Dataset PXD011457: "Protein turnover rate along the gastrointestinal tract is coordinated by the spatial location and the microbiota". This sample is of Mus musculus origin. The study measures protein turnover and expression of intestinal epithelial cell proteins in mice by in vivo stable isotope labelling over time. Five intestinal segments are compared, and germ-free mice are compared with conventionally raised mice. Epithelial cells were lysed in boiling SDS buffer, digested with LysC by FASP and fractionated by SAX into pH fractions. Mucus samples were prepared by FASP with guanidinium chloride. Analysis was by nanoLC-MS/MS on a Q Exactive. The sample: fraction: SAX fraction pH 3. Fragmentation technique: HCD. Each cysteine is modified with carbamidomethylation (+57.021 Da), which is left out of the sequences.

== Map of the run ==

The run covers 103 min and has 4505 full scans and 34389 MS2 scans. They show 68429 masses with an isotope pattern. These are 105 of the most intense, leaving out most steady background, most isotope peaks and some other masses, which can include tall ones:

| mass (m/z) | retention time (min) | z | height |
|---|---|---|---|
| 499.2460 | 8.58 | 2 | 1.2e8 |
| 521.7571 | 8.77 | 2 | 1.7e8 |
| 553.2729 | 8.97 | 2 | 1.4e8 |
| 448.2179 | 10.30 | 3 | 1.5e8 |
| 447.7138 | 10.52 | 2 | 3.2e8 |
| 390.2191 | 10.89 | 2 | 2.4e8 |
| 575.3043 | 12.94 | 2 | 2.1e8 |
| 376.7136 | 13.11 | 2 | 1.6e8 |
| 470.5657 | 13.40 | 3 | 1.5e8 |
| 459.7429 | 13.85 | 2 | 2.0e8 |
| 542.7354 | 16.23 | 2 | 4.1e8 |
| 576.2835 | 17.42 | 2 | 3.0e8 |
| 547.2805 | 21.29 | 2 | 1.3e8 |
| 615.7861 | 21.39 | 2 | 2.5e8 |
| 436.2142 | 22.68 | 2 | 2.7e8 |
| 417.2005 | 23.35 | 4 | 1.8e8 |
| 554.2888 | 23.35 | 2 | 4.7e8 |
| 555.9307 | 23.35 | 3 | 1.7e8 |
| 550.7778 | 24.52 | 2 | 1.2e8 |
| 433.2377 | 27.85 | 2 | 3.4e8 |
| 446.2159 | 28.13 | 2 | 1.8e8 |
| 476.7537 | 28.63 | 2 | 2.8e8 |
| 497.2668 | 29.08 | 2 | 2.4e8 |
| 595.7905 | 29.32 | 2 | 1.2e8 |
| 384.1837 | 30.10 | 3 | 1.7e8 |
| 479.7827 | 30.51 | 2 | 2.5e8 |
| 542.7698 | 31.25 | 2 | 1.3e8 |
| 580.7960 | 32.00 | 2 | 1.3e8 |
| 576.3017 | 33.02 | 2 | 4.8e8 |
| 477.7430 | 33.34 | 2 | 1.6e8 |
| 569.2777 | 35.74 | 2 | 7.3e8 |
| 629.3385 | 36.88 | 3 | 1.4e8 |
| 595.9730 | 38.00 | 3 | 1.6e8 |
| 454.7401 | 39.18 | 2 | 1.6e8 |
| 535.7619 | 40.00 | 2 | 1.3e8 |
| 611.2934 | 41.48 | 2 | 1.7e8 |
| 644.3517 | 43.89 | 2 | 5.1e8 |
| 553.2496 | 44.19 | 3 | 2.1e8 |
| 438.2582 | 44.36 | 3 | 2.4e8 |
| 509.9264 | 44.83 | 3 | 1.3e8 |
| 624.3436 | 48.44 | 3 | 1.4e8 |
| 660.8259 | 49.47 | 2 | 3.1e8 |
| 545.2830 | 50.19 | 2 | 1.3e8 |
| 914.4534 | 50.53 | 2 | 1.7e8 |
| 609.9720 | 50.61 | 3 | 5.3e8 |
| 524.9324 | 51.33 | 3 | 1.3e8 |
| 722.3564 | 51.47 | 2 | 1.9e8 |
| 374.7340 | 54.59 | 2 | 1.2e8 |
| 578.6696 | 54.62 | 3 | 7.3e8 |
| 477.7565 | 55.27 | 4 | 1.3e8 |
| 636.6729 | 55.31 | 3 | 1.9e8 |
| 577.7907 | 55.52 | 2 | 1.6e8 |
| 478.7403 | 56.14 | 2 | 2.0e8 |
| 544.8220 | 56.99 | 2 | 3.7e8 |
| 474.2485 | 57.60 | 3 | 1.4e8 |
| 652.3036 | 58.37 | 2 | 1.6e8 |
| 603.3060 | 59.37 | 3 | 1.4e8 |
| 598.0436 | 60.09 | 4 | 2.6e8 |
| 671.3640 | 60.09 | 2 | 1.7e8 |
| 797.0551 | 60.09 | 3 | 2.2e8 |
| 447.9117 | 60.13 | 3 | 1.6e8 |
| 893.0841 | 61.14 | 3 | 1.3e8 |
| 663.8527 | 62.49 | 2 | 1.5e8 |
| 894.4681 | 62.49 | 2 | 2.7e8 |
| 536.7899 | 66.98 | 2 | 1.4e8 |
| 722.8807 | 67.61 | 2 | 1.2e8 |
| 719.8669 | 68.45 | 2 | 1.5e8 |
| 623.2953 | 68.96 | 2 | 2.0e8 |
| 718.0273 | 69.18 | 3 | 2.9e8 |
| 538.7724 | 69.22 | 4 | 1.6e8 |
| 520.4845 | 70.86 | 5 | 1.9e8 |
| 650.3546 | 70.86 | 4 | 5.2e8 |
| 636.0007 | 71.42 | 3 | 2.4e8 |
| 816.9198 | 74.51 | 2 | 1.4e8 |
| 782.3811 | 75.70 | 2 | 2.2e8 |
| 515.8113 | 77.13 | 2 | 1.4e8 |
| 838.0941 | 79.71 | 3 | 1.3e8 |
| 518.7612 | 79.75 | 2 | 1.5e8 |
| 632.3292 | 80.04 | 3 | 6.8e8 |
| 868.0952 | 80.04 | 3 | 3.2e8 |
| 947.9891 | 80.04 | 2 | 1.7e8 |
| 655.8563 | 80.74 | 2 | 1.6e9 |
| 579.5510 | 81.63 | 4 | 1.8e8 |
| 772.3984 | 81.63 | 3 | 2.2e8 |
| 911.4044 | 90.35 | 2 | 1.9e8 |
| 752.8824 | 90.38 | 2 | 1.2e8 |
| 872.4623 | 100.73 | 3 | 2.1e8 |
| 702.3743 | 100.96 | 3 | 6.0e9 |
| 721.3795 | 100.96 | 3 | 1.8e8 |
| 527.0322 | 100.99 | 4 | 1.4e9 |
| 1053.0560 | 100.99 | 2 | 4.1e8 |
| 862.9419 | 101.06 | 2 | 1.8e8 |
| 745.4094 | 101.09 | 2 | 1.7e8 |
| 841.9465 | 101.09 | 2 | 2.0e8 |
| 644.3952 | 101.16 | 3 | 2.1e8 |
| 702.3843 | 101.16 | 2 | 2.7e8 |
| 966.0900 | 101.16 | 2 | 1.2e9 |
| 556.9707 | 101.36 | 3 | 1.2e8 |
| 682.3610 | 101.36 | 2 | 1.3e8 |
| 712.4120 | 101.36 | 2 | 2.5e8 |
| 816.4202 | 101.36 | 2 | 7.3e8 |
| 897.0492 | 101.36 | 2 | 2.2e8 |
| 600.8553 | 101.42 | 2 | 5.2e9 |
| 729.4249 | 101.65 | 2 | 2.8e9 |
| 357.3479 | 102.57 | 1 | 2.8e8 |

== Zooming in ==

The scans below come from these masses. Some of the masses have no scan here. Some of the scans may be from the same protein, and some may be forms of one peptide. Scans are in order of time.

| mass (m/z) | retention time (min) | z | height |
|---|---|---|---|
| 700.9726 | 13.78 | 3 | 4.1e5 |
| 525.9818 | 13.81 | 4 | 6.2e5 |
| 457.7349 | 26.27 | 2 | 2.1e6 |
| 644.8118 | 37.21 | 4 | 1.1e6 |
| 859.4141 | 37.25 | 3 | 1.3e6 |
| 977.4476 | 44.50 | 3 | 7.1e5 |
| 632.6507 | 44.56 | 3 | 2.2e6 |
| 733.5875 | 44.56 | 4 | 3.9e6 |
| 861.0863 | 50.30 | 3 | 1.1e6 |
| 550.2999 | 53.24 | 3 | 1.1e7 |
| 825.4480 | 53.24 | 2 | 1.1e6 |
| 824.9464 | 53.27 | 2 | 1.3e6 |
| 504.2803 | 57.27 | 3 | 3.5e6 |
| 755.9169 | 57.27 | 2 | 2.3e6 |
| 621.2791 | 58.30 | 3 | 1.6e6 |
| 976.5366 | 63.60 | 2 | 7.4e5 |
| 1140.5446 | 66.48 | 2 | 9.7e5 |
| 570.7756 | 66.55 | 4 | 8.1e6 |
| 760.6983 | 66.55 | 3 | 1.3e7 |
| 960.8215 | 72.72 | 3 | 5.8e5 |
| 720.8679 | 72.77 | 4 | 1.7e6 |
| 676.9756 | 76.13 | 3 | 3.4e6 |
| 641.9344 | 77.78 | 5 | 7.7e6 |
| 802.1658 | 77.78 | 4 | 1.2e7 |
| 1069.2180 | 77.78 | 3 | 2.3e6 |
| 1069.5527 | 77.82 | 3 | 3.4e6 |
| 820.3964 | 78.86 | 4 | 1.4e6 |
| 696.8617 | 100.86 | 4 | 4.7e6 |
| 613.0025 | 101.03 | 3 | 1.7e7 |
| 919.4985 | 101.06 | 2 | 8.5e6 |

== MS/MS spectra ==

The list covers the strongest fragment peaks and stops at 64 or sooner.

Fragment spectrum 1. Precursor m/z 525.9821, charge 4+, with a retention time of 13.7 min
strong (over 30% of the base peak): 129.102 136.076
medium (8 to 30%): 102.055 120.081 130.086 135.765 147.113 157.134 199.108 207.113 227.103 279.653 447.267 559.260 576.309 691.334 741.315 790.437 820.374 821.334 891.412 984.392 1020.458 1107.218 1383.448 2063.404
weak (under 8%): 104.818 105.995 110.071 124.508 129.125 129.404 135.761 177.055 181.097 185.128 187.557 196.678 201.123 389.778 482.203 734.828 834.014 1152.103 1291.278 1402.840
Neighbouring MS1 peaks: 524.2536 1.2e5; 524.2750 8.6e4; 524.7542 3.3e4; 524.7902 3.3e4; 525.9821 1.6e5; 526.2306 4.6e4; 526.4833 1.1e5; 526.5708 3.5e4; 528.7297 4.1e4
Hits:
* YCRFNQDPEAEDEGRSK: 99%
Source protein: Arginyl-tRNA--protein transferase 1 (Ate1, Q9Z2A5)
Ions assigned: {"imm E": 102.055, "imm F": 120.081, "y1-H2O": 129.102, "y1-NH3": 130.086, "imm Y": 136.076, "y1": 147.113, "int. PE-CO": 199.108, "int. PE": 227.103, "y5-H2O++": 279.653, "y4": 447.267, "y10++": 559.260, "y5": 576.309, "y6": 691.334, "b5": 741.315, "y7": 820.374, "y8": 891.412, "b7": 984.392, "y9": 1020.458}

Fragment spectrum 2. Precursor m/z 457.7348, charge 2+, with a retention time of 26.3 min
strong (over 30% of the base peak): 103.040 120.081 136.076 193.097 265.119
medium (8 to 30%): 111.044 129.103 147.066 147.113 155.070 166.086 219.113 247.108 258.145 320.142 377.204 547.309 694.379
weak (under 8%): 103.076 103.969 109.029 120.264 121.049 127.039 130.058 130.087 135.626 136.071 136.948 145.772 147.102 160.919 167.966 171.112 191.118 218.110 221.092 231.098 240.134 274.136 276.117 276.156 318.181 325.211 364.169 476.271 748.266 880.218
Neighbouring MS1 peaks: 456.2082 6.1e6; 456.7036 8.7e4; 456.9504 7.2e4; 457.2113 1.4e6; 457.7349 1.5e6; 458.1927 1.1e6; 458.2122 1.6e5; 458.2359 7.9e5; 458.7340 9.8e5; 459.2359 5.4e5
Hits:
* GYFAVTEK: 99%
Source protein: Protein flightless-1 homolog (Flii, Q9JJ28)
Ions assigned: {"imm F": 120.081, "y1-H2O": 129.103, "y1-NH3": 130.087, "imm Y": 136.076, "y1": 147.113, "int. AV": 171.112, "int. FA-CO": 191.118, "a2": 193.097, "int. FA": 219.113, "b2": 221.092, "int. TE": 231.098, "y2-H2O": 258.145, "y2": 276.156, "int. FAV": 318.181, "y3": 377.204, "y4": 476.271, "y5": 547.309, "y6": 694.379}

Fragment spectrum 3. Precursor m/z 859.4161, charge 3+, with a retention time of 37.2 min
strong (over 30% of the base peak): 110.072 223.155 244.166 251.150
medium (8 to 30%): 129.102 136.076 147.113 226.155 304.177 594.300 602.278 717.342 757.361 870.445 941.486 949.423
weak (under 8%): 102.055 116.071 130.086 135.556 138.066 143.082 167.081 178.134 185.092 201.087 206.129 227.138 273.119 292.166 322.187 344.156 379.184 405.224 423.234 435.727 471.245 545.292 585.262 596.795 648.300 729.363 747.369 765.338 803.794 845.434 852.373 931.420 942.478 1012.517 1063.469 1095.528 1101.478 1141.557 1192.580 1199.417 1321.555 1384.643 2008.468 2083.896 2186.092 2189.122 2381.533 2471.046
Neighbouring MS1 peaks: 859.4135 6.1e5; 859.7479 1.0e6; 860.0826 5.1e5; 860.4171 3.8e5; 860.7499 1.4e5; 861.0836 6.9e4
Hits:
* HLATGNYLAAEENPSYKGDVSDPK: 99%
Source protein: Inositol 1,4,5-trisphosphate-gated calcium channel ITPR3 (Itpr3, P70227)
Ions assigned: {"imm E": 102.055, "imm H": 110.072, "y1-H2O": 129.102, "y1-NH3": 130.086, "imm Y": 136.076, "int. AA": 143.082, "y1": 147.113, "int. PS-H2O": 167.081, "int. PS": 185.092, "int. AE": 201.087, "a2": 223.155, "y2-H2O": 226.155, "y2-NH3": 227.138, "y2": 244.166, "b2": 251.150, "int. TGN": 273.119, "int. YK": 292.166, "b3-H2O": 304.177, "b3": 322.187, "int. ATGN": 344.156, "b7++": 379.184, "b4-H2O": 405.224, "b4": 423.234, "b8++": 435.727, "b9++": 471.245, "y5": 545.292, "b6": 594.300, "y11++": 596.795, "int. PSYKGD": 648.300, "y7": 717.342, "a7": 729.363, "b7": 757.361, "y8": 845.434, "b8": 870.445, "b9": 941.486, "b10": 1012.517, "y10": 1095.528, "b11": 1141.557, "y11": 1192.580, "b13": 1384.643}

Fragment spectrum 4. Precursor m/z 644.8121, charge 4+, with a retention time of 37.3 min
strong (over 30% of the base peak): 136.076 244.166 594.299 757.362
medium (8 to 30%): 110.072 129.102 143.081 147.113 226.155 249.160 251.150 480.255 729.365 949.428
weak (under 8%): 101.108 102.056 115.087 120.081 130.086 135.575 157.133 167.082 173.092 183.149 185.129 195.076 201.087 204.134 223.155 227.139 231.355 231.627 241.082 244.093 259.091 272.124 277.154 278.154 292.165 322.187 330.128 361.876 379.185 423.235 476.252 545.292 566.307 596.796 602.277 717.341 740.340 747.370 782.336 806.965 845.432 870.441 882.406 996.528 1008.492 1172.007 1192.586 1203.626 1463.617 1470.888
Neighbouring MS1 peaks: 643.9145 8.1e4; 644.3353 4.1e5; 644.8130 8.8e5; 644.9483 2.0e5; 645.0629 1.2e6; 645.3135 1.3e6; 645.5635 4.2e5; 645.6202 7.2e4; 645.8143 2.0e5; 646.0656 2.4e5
The same neutral mass as scan 3, in a different charge state and at about the same time. Shared peaks include that scan's b8, y1, y2, y5, y7, y8, y11 and y11++.
Hits:
* HLATGNYLAAEENPSYKGDVSDPK: 99%
Source protein: Inositol 1,4,5-trisphosphate-gated calcium channel ITPR3 (Itpr3, P70227)
Ions assigned: {"imm K": 101.108, "imm E": 102.056, "imm H": 110.072, "int. AA-CO": 115.087, "y1-H2O": 129.102, "y1-NH3": 130.086, "imm Y": 136.076, "int. AA": 143.081, "y1": 147.113, "int. LA-CO": 157.133, "int. AT": 173.092, "int. LA": 185.129, "int. AE": 201.087, "a2": 223.155, "y2-H2O": 226.155, "y2-NH3": 227.139, "b5-H2O++": 231.627, "int. EE-H2O": 241.082, "int. EN": 244.093, "y2": 244.166, "int. YL-CO": 249.160, "b2": 251.150, "int. EE": 259.091, "int. AAE": 272.124, "int. YL": 277.154, "int. YK": 292.165, "b3": 322.187, "int. AEE": 330.128, "b7++": 379.185, "b4": 423.235, "int. PSYK": 476.252, "b5": 480.255, "y5": 545.292, "a6": 566.307, "b6": 594.299, "y11++": 596.796, "y7": 717.341, "a7": 729.365, "b7-NH3": 740.340, "b7": 757.362, "y8": 845.432, "b8": 870.441, "y9": 1008.492, "y11": 1192.586}

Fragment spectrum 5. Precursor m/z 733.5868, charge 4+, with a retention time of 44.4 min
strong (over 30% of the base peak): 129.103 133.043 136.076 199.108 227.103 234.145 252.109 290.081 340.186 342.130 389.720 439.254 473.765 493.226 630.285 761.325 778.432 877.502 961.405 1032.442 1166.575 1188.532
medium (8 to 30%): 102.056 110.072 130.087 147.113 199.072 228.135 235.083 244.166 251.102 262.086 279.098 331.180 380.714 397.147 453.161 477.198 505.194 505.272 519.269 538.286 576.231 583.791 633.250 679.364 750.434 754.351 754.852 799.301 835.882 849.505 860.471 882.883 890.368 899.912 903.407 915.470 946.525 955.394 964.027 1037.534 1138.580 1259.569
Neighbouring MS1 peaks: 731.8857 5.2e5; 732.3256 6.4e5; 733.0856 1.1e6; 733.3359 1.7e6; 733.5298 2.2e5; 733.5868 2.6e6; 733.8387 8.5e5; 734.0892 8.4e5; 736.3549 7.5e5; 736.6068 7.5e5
Hits:
* NHARVTVVCEPEDYAGVAAEMHGSDSK with an M+2 precursor: 99%
Source protein: Bifunctional purine biosynthesis protein ATIC (Atic, Q9CWJ9)
Ions assigned: {"imm E": 102.056, "imm H": 110.072, "y1-H2O": 129.103, "y1-NH3": 130.087, "imm C(cam)": 133.043, "imm Y": 136.076, "y1": 147.113, "int. EP-CO": 199.108, "int. EP": 227.103, "int. AGV": 228.135, "y2": 234.145, "b2-NH3": 235.083, "int. DY-CO": 251.102, "b2": 252.109, "int. CE-CO": 262.086, "int. DY": 279.098, "int. CE": 290.081, "b6-H2O++": 331.180, "b6++": 340.186, "int. PED": 342.130, "b7-H2O++": 380.714, "b7++": 389.720, "int. HGSD": 397.147, "b8++": 439.254, "y5": 493.226, "int. PEDY": 505.194, "b9++": 519.269, "int. PEDYA": 576.231, "b10++": 583.791, "y6": 630.285, "int. PEDYAG": 633.250, "b6": 679.364, "a7": 750.434, "b13++": 754.351, "b13++ isotope": 754.852, "y7": 761.325, "b7": 778.432, "b14++": 835.882, "a8": 849.505, "b8-NH3": 860.471, "b8": 877.502, "y8": 890.368, "b16++": 899.912, "y9": 961.405, "y10": 1032.442, "b9": 1037.534, "a10": 1138.580, "b10": 1166.575, "y12": 1188.532, "y13": 1259.569}

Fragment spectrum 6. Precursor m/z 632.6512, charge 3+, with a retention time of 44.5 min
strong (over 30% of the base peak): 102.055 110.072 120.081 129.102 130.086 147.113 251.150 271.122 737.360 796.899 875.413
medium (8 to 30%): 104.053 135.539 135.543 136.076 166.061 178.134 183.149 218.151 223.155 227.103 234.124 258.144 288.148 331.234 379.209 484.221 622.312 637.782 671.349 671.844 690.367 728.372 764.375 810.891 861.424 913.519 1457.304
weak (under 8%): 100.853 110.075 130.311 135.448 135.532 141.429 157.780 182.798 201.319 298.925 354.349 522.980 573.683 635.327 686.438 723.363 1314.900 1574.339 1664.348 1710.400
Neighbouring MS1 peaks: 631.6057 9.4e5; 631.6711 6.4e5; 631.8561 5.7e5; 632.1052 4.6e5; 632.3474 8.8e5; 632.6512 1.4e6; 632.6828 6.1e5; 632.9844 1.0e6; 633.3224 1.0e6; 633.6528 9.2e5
Hits:
* MRPLTEEETRVMFEK: 99%
Source protein: 60S ribosome subunit biogenesis protein NIP7 homolog (Nip7, Q9CXK8)
Ions assigned: {"imm E": 102.055, "imm M": 104.053, "imm F": 120.081, "y1-H2O": 129.102, "y1-NH3": 130.086, "y1": 147.113, "y2-H2O": 258.144, "b2-NH3": 271.122, "b2": 288.148, "b10++": 622.312, "y5-H2O": 635.327, "b11++": 671.844, "b6": 728.372, "b12++": 737.360, "b13++": 810.891, "b14++": 875.413}

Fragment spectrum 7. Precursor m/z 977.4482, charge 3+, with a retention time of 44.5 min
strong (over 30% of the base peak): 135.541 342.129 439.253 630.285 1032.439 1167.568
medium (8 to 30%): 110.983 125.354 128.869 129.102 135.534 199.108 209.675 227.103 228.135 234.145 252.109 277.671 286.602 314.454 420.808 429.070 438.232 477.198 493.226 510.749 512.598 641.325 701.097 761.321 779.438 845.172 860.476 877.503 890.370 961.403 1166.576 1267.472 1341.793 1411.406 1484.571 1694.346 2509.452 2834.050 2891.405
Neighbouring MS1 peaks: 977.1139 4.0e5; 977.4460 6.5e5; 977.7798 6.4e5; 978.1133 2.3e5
Hits:
* NHARVTVVCEPEDYAGVAAEMHGSDSK with an M+1 precursor: 90%
Source protein: Bifunctional purine biosynthesis protein ATIC (Atic, Q9CWJ9)
Ions assigned: {"y1-H2O": 129.102, "int. AGV": 228.135, "y2": 234.145, "b2": 252.109, "int. PED": 342.129, "b8++": 439.253, "y5": 493.226, "b9-NH3++": 510.749, "y6": 630.285, "y7": 761.321, "b8-NH3": 860.476, "b8": 877.503, "y8": 890.370, "y9": 961.403, "y10": 1032.439, "b10": 1166.576}

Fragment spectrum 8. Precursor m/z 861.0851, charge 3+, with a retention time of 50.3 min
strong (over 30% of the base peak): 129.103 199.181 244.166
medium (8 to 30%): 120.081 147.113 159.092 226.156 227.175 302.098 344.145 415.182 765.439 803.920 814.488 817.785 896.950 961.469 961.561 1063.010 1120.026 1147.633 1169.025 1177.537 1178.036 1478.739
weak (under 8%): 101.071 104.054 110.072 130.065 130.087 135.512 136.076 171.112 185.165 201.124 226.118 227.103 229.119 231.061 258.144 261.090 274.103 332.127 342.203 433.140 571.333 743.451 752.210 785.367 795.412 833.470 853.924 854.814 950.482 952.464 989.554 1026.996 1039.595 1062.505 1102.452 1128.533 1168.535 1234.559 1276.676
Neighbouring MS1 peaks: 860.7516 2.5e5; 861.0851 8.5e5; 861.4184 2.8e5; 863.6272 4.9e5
Hits:
* LLDDAMEADKSDEWFATRNKPK with an M+1 precursor: 99%
Source protein: Glyoxalase domain-containing protein 4 (Glod4, Q9CPV4)
Ions assigned: {"imm M": 104.054, "imm F": 120.081, "y1-H2O": 129.103, "y1-NH3": 130.087, "y1": 147.113, "imm W": 159.092, "a2": 199.181, "int. LD-CO": 201.124, "y2-H2O": 226.156, "b2": 227.175, "int. LD": 229.119, "int. DD": 231.061, "y2": 244.166, "int. ME": 261.090, "int. DDA": 302.098, "int. AME": 332.127, "b3": 342.203, "int. LDD": 344.145, "int. LDDA": 415.182, "int. DDAM": 433.140, "y6": 743.451, "y13-NH3++": 795.412, "y13++": 803.920, "y7": 814.488, "y15++": 896.950, "y16-H2O++": 952.464, "y16++": 961.469, "y8": 961.561, "y17++": 1026.996, "y18++": 1062.505, "y18++ isotope": 1063.010, "y19++": 1120.026, "y9": 1147.633, "y20-H2O++": 1168.535, "y20++": 1177.537, "y20++ isotope": 1178.036, "y10": 1276.676, "y12": 1478.739}

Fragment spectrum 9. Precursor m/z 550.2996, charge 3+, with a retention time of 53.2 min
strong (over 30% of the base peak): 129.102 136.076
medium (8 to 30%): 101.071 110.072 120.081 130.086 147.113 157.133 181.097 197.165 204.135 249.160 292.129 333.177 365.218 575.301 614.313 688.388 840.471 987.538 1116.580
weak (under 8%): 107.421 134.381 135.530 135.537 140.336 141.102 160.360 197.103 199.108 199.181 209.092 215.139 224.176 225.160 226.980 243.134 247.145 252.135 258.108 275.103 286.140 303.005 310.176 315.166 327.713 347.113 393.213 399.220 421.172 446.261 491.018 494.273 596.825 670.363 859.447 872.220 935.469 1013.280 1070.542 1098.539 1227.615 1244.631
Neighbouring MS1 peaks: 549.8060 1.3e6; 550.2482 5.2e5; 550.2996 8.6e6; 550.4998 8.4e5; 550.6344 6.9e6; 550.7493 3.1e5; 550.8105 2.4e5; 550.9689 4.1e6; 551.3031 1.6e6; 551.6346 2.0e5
Hits:
* KLYQEFGIRGFYK: 99%
Source protein: Mitochondrial carnitine/acylcarnitine carrier protein (Slc25a20, Q9Z2Z6)
Ions assigned: {"imm Q": 101.071, "imm F": 120.081, "y1-H2O": 129.102, "y1-NH3": 130.086, "imm Y": 136.076, "y1": 147.113, "b2-H2O": 224.176, "b2-NH3": 225.160, "int. QE": 258.108, "int. YQ": 292.129, "y2": 310.176, "int. YQE": 421.172, "y8++": 494.273, "b10++": 596.825, "y10-NH3++": 614.313, "y5": 670.363, "y7": 840.471, "y8": 987.538, "y9": 1116.580, "y10-NH3": 1227.615, "y10": 1244.631}

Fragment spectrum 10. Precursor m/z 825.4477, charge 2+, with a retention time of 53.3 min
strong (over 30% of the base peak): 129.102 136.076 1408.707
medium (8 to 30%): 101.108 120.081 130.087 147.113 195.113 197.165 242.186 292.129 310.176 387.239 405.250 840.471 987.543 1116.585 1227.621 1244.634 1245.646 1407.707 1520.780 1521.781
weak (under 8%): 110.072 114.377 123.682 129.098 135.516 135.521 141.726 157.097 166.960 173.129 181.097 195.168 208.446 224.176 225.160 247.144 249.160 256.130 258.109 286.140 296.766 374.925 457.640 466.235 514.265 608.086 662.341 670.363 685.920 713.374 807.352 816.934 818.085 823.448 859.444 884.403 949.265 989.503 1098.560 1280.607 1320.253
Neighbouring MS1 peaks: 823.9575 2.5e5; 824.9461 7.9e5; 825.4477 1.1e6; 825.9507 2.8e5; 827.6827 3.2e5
Hits:
* KLYQEFGIRGFYK with an M+1 precursor: 99%
Source protein: Mitochondrial carnitine/acylcarnitine carrier protein (Slc25a20, Q9Z2Z6)
Ions assigned: {"a1": 101.108, "imm F": 120.081, "y1-H2O": 129.102, "y1-NH3": 130.087, "imm Y": 136.076, "y1": 147.113, "b2-H2O": 224.176, "b2-NH3": 225.160, "b2": 242.186, "int. QE": 258.109, "int. YQ": 292.129, "y2": 310.176, "b3-H2O": 387.239, "b3": 405.250, "y4": 514.265, "y5": 670.363, "y7-NH3": 823.448, "y7": 840.471, "y8": 987.543, "y9-H2O": 1098.560, "y9": 1116.585, "y10-NH3": 1227.621, "y10": 1244.634, "y10 isotope": 1245.646, "y11": 1407.707, "y11 isotope": 1408.707, "y12": 1520.780, "y12 isotope": 1521.781}

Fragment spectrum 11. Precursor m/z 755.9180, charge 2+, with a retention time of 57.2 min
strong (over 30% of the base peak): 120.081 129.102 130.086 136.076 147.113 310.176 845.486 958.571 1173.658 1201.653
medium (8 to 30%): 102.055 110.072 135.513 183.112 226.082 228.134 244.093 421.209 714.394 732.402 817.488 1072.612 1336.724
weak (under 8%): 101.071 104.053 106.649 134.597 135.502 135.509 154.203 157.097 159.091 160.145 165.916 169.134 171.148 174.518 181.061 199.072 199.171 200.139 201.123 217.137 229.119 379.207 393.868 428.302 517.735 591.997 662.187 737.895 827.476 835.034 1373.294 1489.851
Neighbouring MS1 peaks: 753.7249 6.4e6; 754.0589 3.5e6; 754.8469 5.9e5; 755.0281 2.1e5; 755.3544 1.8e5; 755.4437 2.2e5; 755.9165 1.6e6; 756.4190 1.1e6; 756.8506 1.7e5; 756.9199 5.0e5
Hits:
* EVFRSIILNEYK: 99%
Source protein: Polyribonucleotide nucleotidyltransferase 1, mitochondrial (Pnpt1, Q8K1R3)
Ions assigned: {"a1": 102.055, "imm F": 120.081, "y1-H2O": 129.102, "y1-NH3": 130.086, "imm Y": 136.076, "y1": 147.113, "int. LN-CO": 200.139, "a2": 201.123, "int. NE-H2O": 226.082, "int. LN": 228.134, "b2": 229.119, "int. NE": 244.093, "y2": 310.176, "y3-H2O": 421.209, "b6-H2O": 714.394, "b6": 732.402, "a7": 817.488, "b7-H2O": 827.476, "b7": 845.486, "b8": 958.571, "b9": 1072.612, "a10": 1173.658, "b10": 1201.653}

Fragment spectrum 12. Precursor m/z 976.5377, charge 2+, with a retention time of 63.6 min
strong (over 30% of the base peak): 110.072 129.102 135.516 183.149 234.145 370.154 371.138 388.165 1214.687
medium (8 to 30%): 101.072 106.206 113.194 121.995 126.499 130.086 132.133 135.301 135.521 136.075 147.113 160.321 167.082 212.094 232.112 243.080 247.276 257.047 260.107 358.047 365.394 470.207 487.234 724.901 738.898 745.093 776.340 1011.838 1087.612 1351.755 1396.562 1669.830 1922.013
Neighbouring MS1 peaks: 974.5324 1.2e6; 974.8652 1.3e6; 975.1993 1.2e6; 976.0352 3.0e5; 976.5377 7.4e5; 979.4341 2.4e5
Hits:
* QMQVLHPAARMLVELSK with an M+1 precursor: 90%
Source protein: T-complex protein 1 subunit delta (Cct4, P80315)
Ions assigned: {"a1": 101.072, "imm H": 110.072, "y1-H2O": 129.102, "y1-NH3": 130.086, "y1": 147.113, "a2": 232.112, "y2": 234.145, "b2-NH3": 243.080, "b2": 260.107, "b3-H2O": 370.154, "b3-NH3": 371.138, "b3": 388.165, "b4-NH3": 470.207, "b4": 487.234, "y11": 1214.687, "y12": 1351.755}

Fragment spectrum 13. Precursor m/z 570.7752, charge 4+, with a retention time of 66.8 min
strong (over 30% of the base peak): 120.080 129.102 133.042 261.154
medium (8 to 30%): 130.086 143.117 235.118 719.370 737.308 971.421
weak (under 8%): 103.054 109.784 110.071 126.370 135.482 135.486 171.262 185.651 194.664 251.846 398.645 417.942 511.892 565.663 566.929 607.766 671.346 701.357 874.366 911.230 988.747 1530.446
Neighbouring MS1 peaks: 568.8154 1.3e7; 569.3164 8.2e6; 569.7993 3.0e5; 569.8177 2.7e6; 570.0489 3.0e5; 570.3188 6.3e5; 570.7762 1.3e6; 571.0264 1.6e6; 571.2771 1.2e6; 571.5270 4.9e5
Hits:
* KFIQDSIFGLCPHMTEDNK: 90%
Source protein: Protein disulfide-isomerase A3 (Pdia3, P27773)
Ions assigned: {"imm H": 110.071, "imm F": 120.080, "y1-H2O": 129.102, "y1-NH3": 130.086, "imm C(cam)": 133.042, "int. PH": 235.118, "y2": 261.154, "b6-H2O": 701.357, "b6": 719.370, "y6": 737.308, "y7": 874.366, "y8": 971.421}

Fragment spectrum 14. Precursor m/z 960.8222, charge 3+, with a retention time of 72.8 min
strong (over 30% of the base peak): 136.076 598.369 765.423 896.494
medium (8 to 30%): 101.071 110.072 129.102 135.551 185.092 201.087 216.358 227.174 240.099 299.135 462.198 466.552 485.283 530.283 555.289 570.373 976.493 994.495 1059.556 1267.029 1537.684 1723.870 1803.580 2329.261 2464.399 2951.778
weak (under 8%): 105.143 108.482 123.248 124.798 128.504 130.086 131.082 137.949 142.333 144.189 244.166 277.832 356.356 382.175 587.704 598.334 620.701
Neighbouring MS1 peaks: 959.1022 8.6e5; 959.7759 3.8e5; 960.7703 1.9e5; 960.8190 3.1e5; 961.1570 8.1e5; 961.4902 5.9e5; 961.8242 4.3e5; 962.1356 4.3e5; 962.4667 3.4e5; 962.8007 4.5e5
Hits:
* GRTGLIPSNYVAEQAESIDNPLHEAAK: 90%
Source protein: Osteoclast-stimulating factor 1 (Ostf1, Q62422)
Ions assigned: {"imm Q": 101.071, "imm H": 110.072, "y1-H2O": 129.102, "y1-NH3": 130.086, "imm Y": 136.076, "int. PS": 185.092, "int. AE": 201.087, "int. LI": 227.174, "int. PSN": 299.135, "int. PSNY": 462.198, "b5": 485.283, "b10++": 530.283, "y5": 555.289, "a6": 570.373, "b6": 598.369, "y7": 765.423, "b9": 896.494, "y9-H2O": 976.493, "y9": 994.495, "b10": 1059.556}

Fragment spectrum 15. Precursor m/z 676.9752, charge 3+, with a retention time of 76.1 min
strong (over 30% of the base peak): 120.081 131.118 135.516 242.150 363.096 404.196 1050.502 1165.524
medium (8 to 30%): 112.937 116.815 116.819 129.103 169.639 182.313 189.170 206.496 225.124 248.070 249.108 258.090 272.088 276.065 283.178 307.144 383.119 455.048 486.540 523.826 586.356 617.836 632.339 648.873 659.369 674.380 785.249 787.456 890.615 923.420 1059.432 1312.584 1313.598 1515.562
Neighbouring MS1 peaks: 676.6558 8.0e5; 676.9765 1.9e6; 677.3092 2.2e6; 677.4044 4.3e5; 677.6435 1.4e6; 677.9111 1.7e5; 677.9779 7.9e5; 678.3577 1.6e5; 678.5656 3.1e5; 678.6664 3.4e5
Hits:
* LQSCDLFDEFDRVPCK: 90%
Source protein: Type 2 lactosamine alpha-2,3-sialyltransferase (St3gal6, Q8VIB3)
Ions assigned: {"imm F": 120.081, "y1-H2O": 129.103, "b2-NH3": 225.124, "b2": 242.150, "y2": 307.144, "int. SCD": 363.096, "y3": 404.196, "y5": 659.369, "y8": 1050.502, "y9": 1165.524, "y10": 1312.584, "y10 isotope": 1313.598}

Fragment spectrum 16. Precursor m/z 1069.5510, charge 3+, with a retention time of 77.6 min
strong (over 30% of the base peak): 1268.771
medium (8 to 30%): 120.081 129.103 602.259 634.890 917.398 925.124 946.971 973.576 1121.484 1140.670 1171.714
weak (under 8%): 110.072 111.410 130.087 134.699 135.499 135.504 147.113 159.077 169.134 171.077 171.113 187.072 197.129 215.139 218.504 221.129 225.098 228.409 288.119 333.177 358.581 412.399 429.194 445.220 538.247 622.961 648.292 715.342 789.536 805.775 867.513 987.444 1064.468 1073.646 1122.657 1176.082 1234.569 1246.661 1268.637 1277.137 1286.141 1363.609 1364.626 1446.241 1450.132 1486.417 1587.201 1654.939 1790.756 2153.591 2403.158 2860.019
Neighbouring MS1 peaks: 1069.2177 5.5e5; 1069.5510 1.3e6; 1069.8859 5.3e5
Hits:
* TFSHELSDFGLESTTGEVPVVAIRTAKGEK with an M+1 precursor: 90%
Source protein: Protein disulfide-isomerase A3 (Pdia3, P27773)
Ions assigned: {"imm H": 110.072, "imm F": 120.081, "y1-H2O": 129.103, "y1-NH3": 130.087, "y1": 147.113, "int. TG": 159.077, "int. VP-CO": 169.134, "int. GL": 171.113, "int. GE": 187.072, "int. VP": 197.129, "a2": 221.129, "int. SH": 225.098, "int. TGE": 288.119, "y3": 333.177, "b5": 602.259, "y12++": 634.890, "b6": 715.342, "b8": 917.398, "y9": 973.576, "b9": 1064.468, "b10": 1121.484, "y11": 1171.714, "b11": 1234.569, "y12": 1268.771, "b12": 1363.609, "y16": 1654.939}

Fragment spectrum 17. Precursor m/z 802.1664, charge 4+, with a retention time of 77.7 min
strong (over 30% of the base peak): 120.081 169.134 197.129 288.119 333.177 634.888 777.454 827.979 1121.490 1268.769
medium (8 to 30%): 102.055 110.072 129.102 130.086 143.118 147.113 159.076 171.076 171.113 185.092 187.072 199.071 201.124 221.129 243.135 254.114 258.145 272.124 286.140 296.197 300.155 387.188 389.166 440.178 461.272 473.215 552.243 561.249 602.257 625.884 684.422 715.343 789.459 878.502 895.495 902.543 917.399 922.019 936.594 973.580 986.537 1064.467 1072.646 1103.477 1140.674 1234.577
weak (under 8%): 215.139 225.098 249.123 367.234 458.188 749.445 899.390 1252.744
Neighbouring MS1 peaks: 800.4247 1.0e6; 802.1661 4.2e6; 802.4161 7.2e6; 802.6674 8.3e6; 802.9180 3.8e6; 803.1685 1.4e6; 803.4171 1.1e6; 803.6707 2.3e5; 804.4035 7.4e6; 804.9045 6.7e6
Hits:
* TFSHELSDFGLESTTGEVPVVAIRTAKGEK: 99%
Source protein: Protein disulfide-isomerase A3 (Pdia3, P27773)
Ions assigned: {"imm E": 102.055, "imm H": 110.072, "imm F": 120.081, "y1-H2O": 129.102, "y1-NH3": 130.086, "int. GL-CO": 143.118, "y1": 147.113, "int. TG": 159.076, "int. VP-CO": 169.134, "int. GL": 171.113, "int. GE": 187.072, "int. VP": 197.129, "int. LS": 201.124, "int. EL-CO": 215.139, "a2": 221.129, "int. SH": 225.098, "int. EL": 243.135, "b2": 249.123, "y2-H2O": 258.145, "int. GEV": 286.140, "int. TGE": 288.119, "int. VPV": 296.197, "int. GLE": 300.155, "y3": 333.177, "int. PVVA": 367.234, "int. GLES": 387.188, "int. TTGE": 389.166, "y4": 461.272, "b4": 473.215, "b10-H2O++": 552.243, "b10++": 561.249, "b5": 602.257, "y12-H2O++": 625.884, "y12++": 634.888, "y13++": 684.422, "b6": 715.343, "y15++": 777.454, "y7": 789.459, "y16++": 827.979, "y17++": 878.502, "b8-H2O": 899.390, "y8": 902.543, "b8": 917.399, "y18++": 922.019, "y9": 973.580, "y19++": 986.537, "b9": 1064.467, "y10": 1072.646, "b10-H2O": 1103.477, "b10": 1121.490, "b11": 1234.577, "y12": 1268.769}

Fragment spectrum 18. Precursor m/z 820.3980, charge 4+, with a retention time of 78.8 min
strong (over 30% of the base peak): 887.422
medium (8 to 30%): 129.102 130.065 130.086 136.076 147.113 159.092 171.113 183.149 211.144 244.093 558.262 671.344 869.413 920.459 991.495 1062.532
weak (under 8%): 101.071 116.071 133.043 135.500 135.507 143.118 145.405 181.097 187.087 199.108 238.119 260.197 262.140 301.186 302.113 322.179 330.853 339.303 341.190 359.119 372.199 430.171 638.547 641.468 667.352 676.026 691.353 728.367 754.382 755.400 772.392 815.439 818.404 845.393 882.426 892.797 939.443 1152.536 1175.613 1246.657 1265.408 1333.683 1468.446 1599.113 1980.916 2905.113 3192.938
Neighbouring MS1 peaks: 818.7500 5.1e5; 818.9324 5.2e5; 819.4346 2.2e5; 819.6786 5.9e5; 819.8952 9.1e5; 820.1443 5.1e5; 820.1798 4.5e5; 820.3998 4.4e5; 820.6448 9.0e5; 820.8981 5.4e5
Hits:
* SGARGELTDPTGSGLDQDWSAIAATQCRLDK with an M+2 precursor: 99%
Source protein: Inositol 1,4,5-trisphosphate-gated calcium channel ITPR3 (Itpr3, P70227)
Ions assigned: {"imm Q": 101.071, "y1-H2O": 129.102, "y1-NH3": 130.086, "imm C(cam)": 133.043, "int. GL-CO": 143.118, "y1": 147.113, "imm W": 159.092, "int. GL": 171.113, "int. PT-H2O": 181.097, "int. PT": 199.108, "int. DQ": 244.093, "y2": 262.140, "int. DW": 302.113, "int. DQD": 359.119, "b4": 372.199, "int. QDW": 430.171, "b6": 558.262, "y12++": 667.352, "b7": 671.344, "y5": 691.353, "b8-H2O": 754.382, "b8": 772.392, "y24+++": 869.413, "b9": 887.422, "y7": 920.459, "y16++": 939.443, "y8": 991.495, "y9": 1062.532, "y10": 1175.613, "y11": 1246.657, "y12": 1333.683}

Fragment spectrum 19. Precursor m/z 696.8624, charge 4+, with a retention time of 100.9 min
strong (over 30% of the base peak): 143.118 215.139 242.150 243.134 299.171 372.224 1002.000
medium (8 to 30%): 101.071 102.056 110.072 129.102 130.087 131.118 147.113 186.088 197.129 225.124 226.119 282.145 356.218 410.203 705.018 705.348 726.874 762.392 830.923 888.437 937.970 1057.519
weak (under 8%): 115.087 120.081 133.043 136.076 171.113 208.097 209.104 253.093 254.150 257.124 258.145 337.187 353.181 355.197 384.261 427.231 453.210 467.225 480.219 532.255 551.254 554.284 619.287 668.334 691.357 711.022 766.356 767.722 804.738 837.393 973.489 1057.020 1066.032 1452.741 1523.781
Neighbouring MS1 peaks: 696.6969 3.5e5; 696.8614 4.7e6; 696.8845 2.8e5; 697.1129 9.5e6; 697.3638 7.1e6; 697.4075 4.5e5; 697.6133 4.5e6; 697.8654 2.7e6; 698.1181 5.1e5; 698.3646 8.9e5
Hits:
* LELQGIQGAVDHAAAFGRIAFSCPQK: 99%
Source protein: Glyoxalase domain-containing protein 4 (Glod4, Q9CPV4)
Ions assigned: {"imm Q": 101.071, "imm E": 102.056, "imm H": 110.072, "imm F": 120.081, "y1-H2O": 129.102, "y1-NH3": 130.087, "imm C(cam)": 133.043, "int. GI-CO": 143.118, "y1": 147.113, "int. GI": 171.113, "int. QG": 186.088, "int. HA": 209.104, "a2": 215.139, "b2-H2O": 225.124, "int. PQ": 226.119, "int. LQ": 242.150, "b2": 243.134, "int. DH": 253.093, "int. QGA": 257.124, "y2-NH3": 258.145, "int. LQG": 299.171, "y3-NH3": 355.197, "b3": 356.218, "y3": 372.224, "int. QGIQ": 427.231, "y8-NH3++": 467.225, "y4": 532.255, "y15+++": 554.284, "y5": 619.287, "y19+++": 668.334, "y12++": 691.357, "y20+++": 711.022, "y13++": 726.874, "y14++": 762.392, "y6": 766.356, "y22+++": 767.722, "y15++": 830.923, "y7": 837.393, "y16++": 888.437, "y17++": 937.970, "y18++": 973.489, "y19++": 1002.000, "y20-H2O++": 1057.020, "y20-NH3++": 1057.519, "y20++": 1066.032, "y13": 1452.741, "y14": 1523.781}

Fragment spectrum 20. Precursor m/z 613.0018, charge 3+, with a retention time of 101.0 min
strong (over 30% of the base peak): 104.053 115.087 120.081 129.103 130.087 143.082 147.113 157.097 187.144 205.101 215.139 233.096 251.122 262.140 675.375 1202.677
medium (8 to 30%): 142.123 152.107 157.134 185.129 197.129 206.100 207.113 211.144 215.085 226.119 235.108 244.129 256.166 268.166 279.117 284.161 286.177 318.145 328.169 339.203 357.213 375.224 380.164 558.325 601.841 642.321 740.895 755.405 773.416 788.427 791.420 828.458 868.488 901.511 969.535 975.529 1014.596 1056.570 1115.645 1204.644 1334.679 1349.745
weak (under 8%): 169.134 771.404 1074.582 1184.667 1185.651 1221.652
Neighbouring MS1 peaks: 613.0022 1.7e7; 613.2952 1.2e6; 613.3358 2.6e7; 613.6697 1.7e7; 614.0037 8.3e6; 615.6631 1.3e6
Hits:
* AALTMFSTIIRQELDK: 99%
Source protein: Estradiol 17-beta-dehydrogenase 2 (Hsd17b2, P51658)
Ions assigned: {"imm M": 104.053, "a2": 115.087, "imm F": 120.081, "y1-H2O": 129.103, "y1-NH3": 130.087, "b2": 143.082, "y1": 147.113, "int. AL-CO": 157.134, "int. AL": 185.129, "int. LT-CO": 187.144, "int. LT-H2O": 197.129, "int. TM-CO": 205.101, "int. FS-CO": 207.113, "int. TM-H2O": 215.085, "int. LT": 215.139, "int. TM": 233.096, "int. FS": 235.108, "y2-H2O": 244.129, "int. MF-CO": 251.122, "b3": 256.166, "y2": 262.140, "int. ALT-H2O": 268.166, "int. MF": 279.117, "int. ALT": 286.177, "b4-H2O": 339.203, "b4": 357.213, "y3": 375.224, "int. TMF": 380.164, "y9++": 558.325, "y10++": 601.841, "y11++": 675.375, "y12++": 740.895, "y6-NH3": 771.404, "y6": 788.427, "y13++": 791.420, "y7": 901.511, "y8": 1014.596, "y9": 1115.645, "y10-H2O": 1184.667, "y10-NH3": 1185.651, "y10": 1202.677, "y11": 1349.745}

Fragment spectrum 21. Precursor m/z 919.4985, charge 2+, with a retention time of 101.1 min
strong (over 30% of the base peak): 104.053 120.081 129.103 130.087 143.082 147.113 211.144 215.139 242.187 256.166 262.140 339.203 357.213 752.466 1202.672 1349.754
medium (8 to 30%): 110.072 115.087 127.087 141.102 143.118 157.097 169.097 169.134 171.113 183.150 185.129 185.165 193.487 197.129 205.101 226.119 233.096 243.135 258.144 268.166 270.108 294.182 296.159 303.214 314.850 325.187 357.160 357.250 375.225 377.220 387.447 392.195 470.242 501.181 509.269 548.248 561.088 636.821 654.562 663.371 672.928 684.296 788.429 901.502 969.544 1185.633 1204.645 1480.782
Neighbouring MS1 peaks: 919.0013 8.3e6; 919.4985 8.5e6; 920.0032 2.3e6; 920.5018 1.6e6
Hits:
* AALTMFSTIIRQELDK with an M+1 precursor: 99%
Source protein: Estradiol 17-beta-dehydrogenase 2 (Hsd17b2, P51658)
Ions assigned: {"imm M": 104.053, "a2": 115.087, "imm F": 120.081, "y1-H2O": 129.103, "y1-NH3": 130.087, "b2": 143.082, "y1": 147.113, "int. AL": 185.129, "int. LT-H2O": 197.129, "int. TM-CO": 205.101, "int. LT": 215.139, "int. TM": 233.096, "int. EL": 243.135, "b3": 256.166, "y2": 262.140, "b4-H2O": 339.203, "b4": 357.213, "y3": 375.225, "b5-H2O": 470.242, "y6": 788.429, "y7": 901.502, "y10": 1202.672, "y11": 1349.754, "y12": 1480.782}

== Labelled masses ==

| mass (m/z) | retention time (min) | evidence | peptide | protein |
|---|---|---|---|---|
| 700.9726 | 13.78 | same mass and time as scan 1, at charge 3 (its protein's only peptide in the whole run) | YCRFNQDPEAEDEGRSK | Ate1 (rests on one peptide) |
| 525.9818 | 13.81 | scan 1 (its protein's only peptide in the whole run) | YCRFNQDPEAEDEGRSK | Ate1 (rests on one peptide) |
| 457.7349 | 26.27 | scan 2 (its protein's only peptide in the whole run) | GYFAVTEK | Flii (rests on one peptide) |
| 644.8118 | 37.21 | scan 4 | HLATGNYLAAEENPSYKGDVSDPK | Itpr3 |
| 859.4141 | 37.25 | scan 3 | HLATGNYLAAEENPSYKGDVSDPK | Itpr3 |
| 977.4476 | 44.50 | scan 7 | NHARVTVVCEPEDYAGVAAEMHGSDSK with an M+1 precursor | Atic |
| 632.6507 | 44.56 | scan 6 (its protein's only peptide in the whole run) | MRPLTEEETRVMFEK | Nip7 (rests on one peptide) |
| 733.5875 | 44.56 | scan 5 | NHARVTVVCEPEDYAGVAAEMHGSDSK with an M+2 precursor | Atic |
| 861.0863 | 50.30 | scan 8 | LLDDAMEADKSDEWFATRNKPK with an M+1 precursor | Glod4 |
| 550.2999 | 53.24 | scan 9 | KLYQEFGIRGFYK | Slc25a20 |
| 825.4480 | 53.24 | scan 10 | KLYQEFGIRGFYK with an M+1 precursor | Slc25a20 |
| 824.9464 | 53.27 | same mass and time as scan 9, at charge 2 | KLYQEFGIRGFYK | Slc25a20 |
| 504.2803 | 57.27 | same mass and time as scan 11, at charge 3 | EVFRSIILNEYK | Pnpt1 |
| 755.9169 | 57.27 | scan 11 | EVFRSIILNEYK | Pnpt1 |
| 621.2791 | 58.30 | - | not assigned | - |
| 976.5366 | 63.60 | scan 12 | QMQVLHPAARMLVELSK with an M+1 precursor | Cct4 |
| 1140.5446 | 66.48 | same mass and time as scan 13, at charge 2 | KFIQDSIFGLCPHMTEDNK | Pdia3 |
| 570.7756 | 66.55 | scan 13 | KFIQDSIFGLCPHMTEDNK | Pdia3 |
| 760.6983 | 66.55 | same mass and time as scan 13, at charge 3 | KFIQDSIFGLCPHMTEDNK | Pdia3 |
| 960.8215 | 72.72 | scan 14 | GRTGLIPSNYVAEQAESIDNPLHEAAK | Ostf1 |
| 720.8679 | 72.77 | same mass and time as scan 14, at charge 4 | GRTGLIPSNYVAEQAESIDNPLHEAAK | Ostf1 |
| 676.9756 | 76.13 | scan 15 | LQSCDLFDEFDRVPCK | St3gal6 |
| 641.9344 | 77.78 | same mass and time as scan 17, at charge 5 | TFSHELSDFGLESTTGEVPVVAIRTAKGEK | Pdia3 |
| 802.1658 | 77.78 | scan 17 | TFSHELSDFGLESTTGEVPVVAIRTAKGEK | Pdia3 |
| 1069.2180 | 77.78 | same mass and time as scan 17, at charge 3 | TFSHELSDFGLESTTGEVPVVAIRTAKGEK | Pdia3 |
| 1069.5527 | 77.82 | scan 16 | TFSHELSDFGLESTTGEVPVVAIRTAKGEK with an M+1 precursor | Pdia3 |
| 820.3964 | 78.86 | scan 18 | SGARGELTDPTGSGLDQDWSAIAATQCRLDK with an M+2 precursor | Itpr3 |
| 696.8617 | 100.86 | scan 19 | LELQGIQGAVDHAAAFGRIAFSCPQK | Glod4 |
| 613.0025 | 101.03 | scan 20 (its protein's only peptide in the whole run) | AALTMFSTIIRQELDK | Hsd17b2 (rests on one peptide) |
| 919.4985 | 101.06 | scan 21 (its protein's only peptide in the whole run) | AALTMFSTIIRQELDK with an M+1 precursor | Hsd17b2 (rests on one peptide) |

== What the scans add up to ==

- Scans 3, 4 and 18: 2 peptides of Inositol 1,4,5-trisphosphate-gated calcium channel ITPR3 (Itpr3, P70227). These scans cover residues 308-331 and 1700-1730 of its 2670 residues.
- Scans 8 and 19: 2 peptides of Glyoxalase domain-containing protein 4 (Glod4, Q9CPV4). These scans cover residues 184-209 and 274-295 of its 298 residues.
- Scans 13, 16 and 17: 2 peptides of Protein disulfide-isomerase A3 (Pdia3, P27773). These scans cover residues 234-252 and 306-335 of its 505 residues.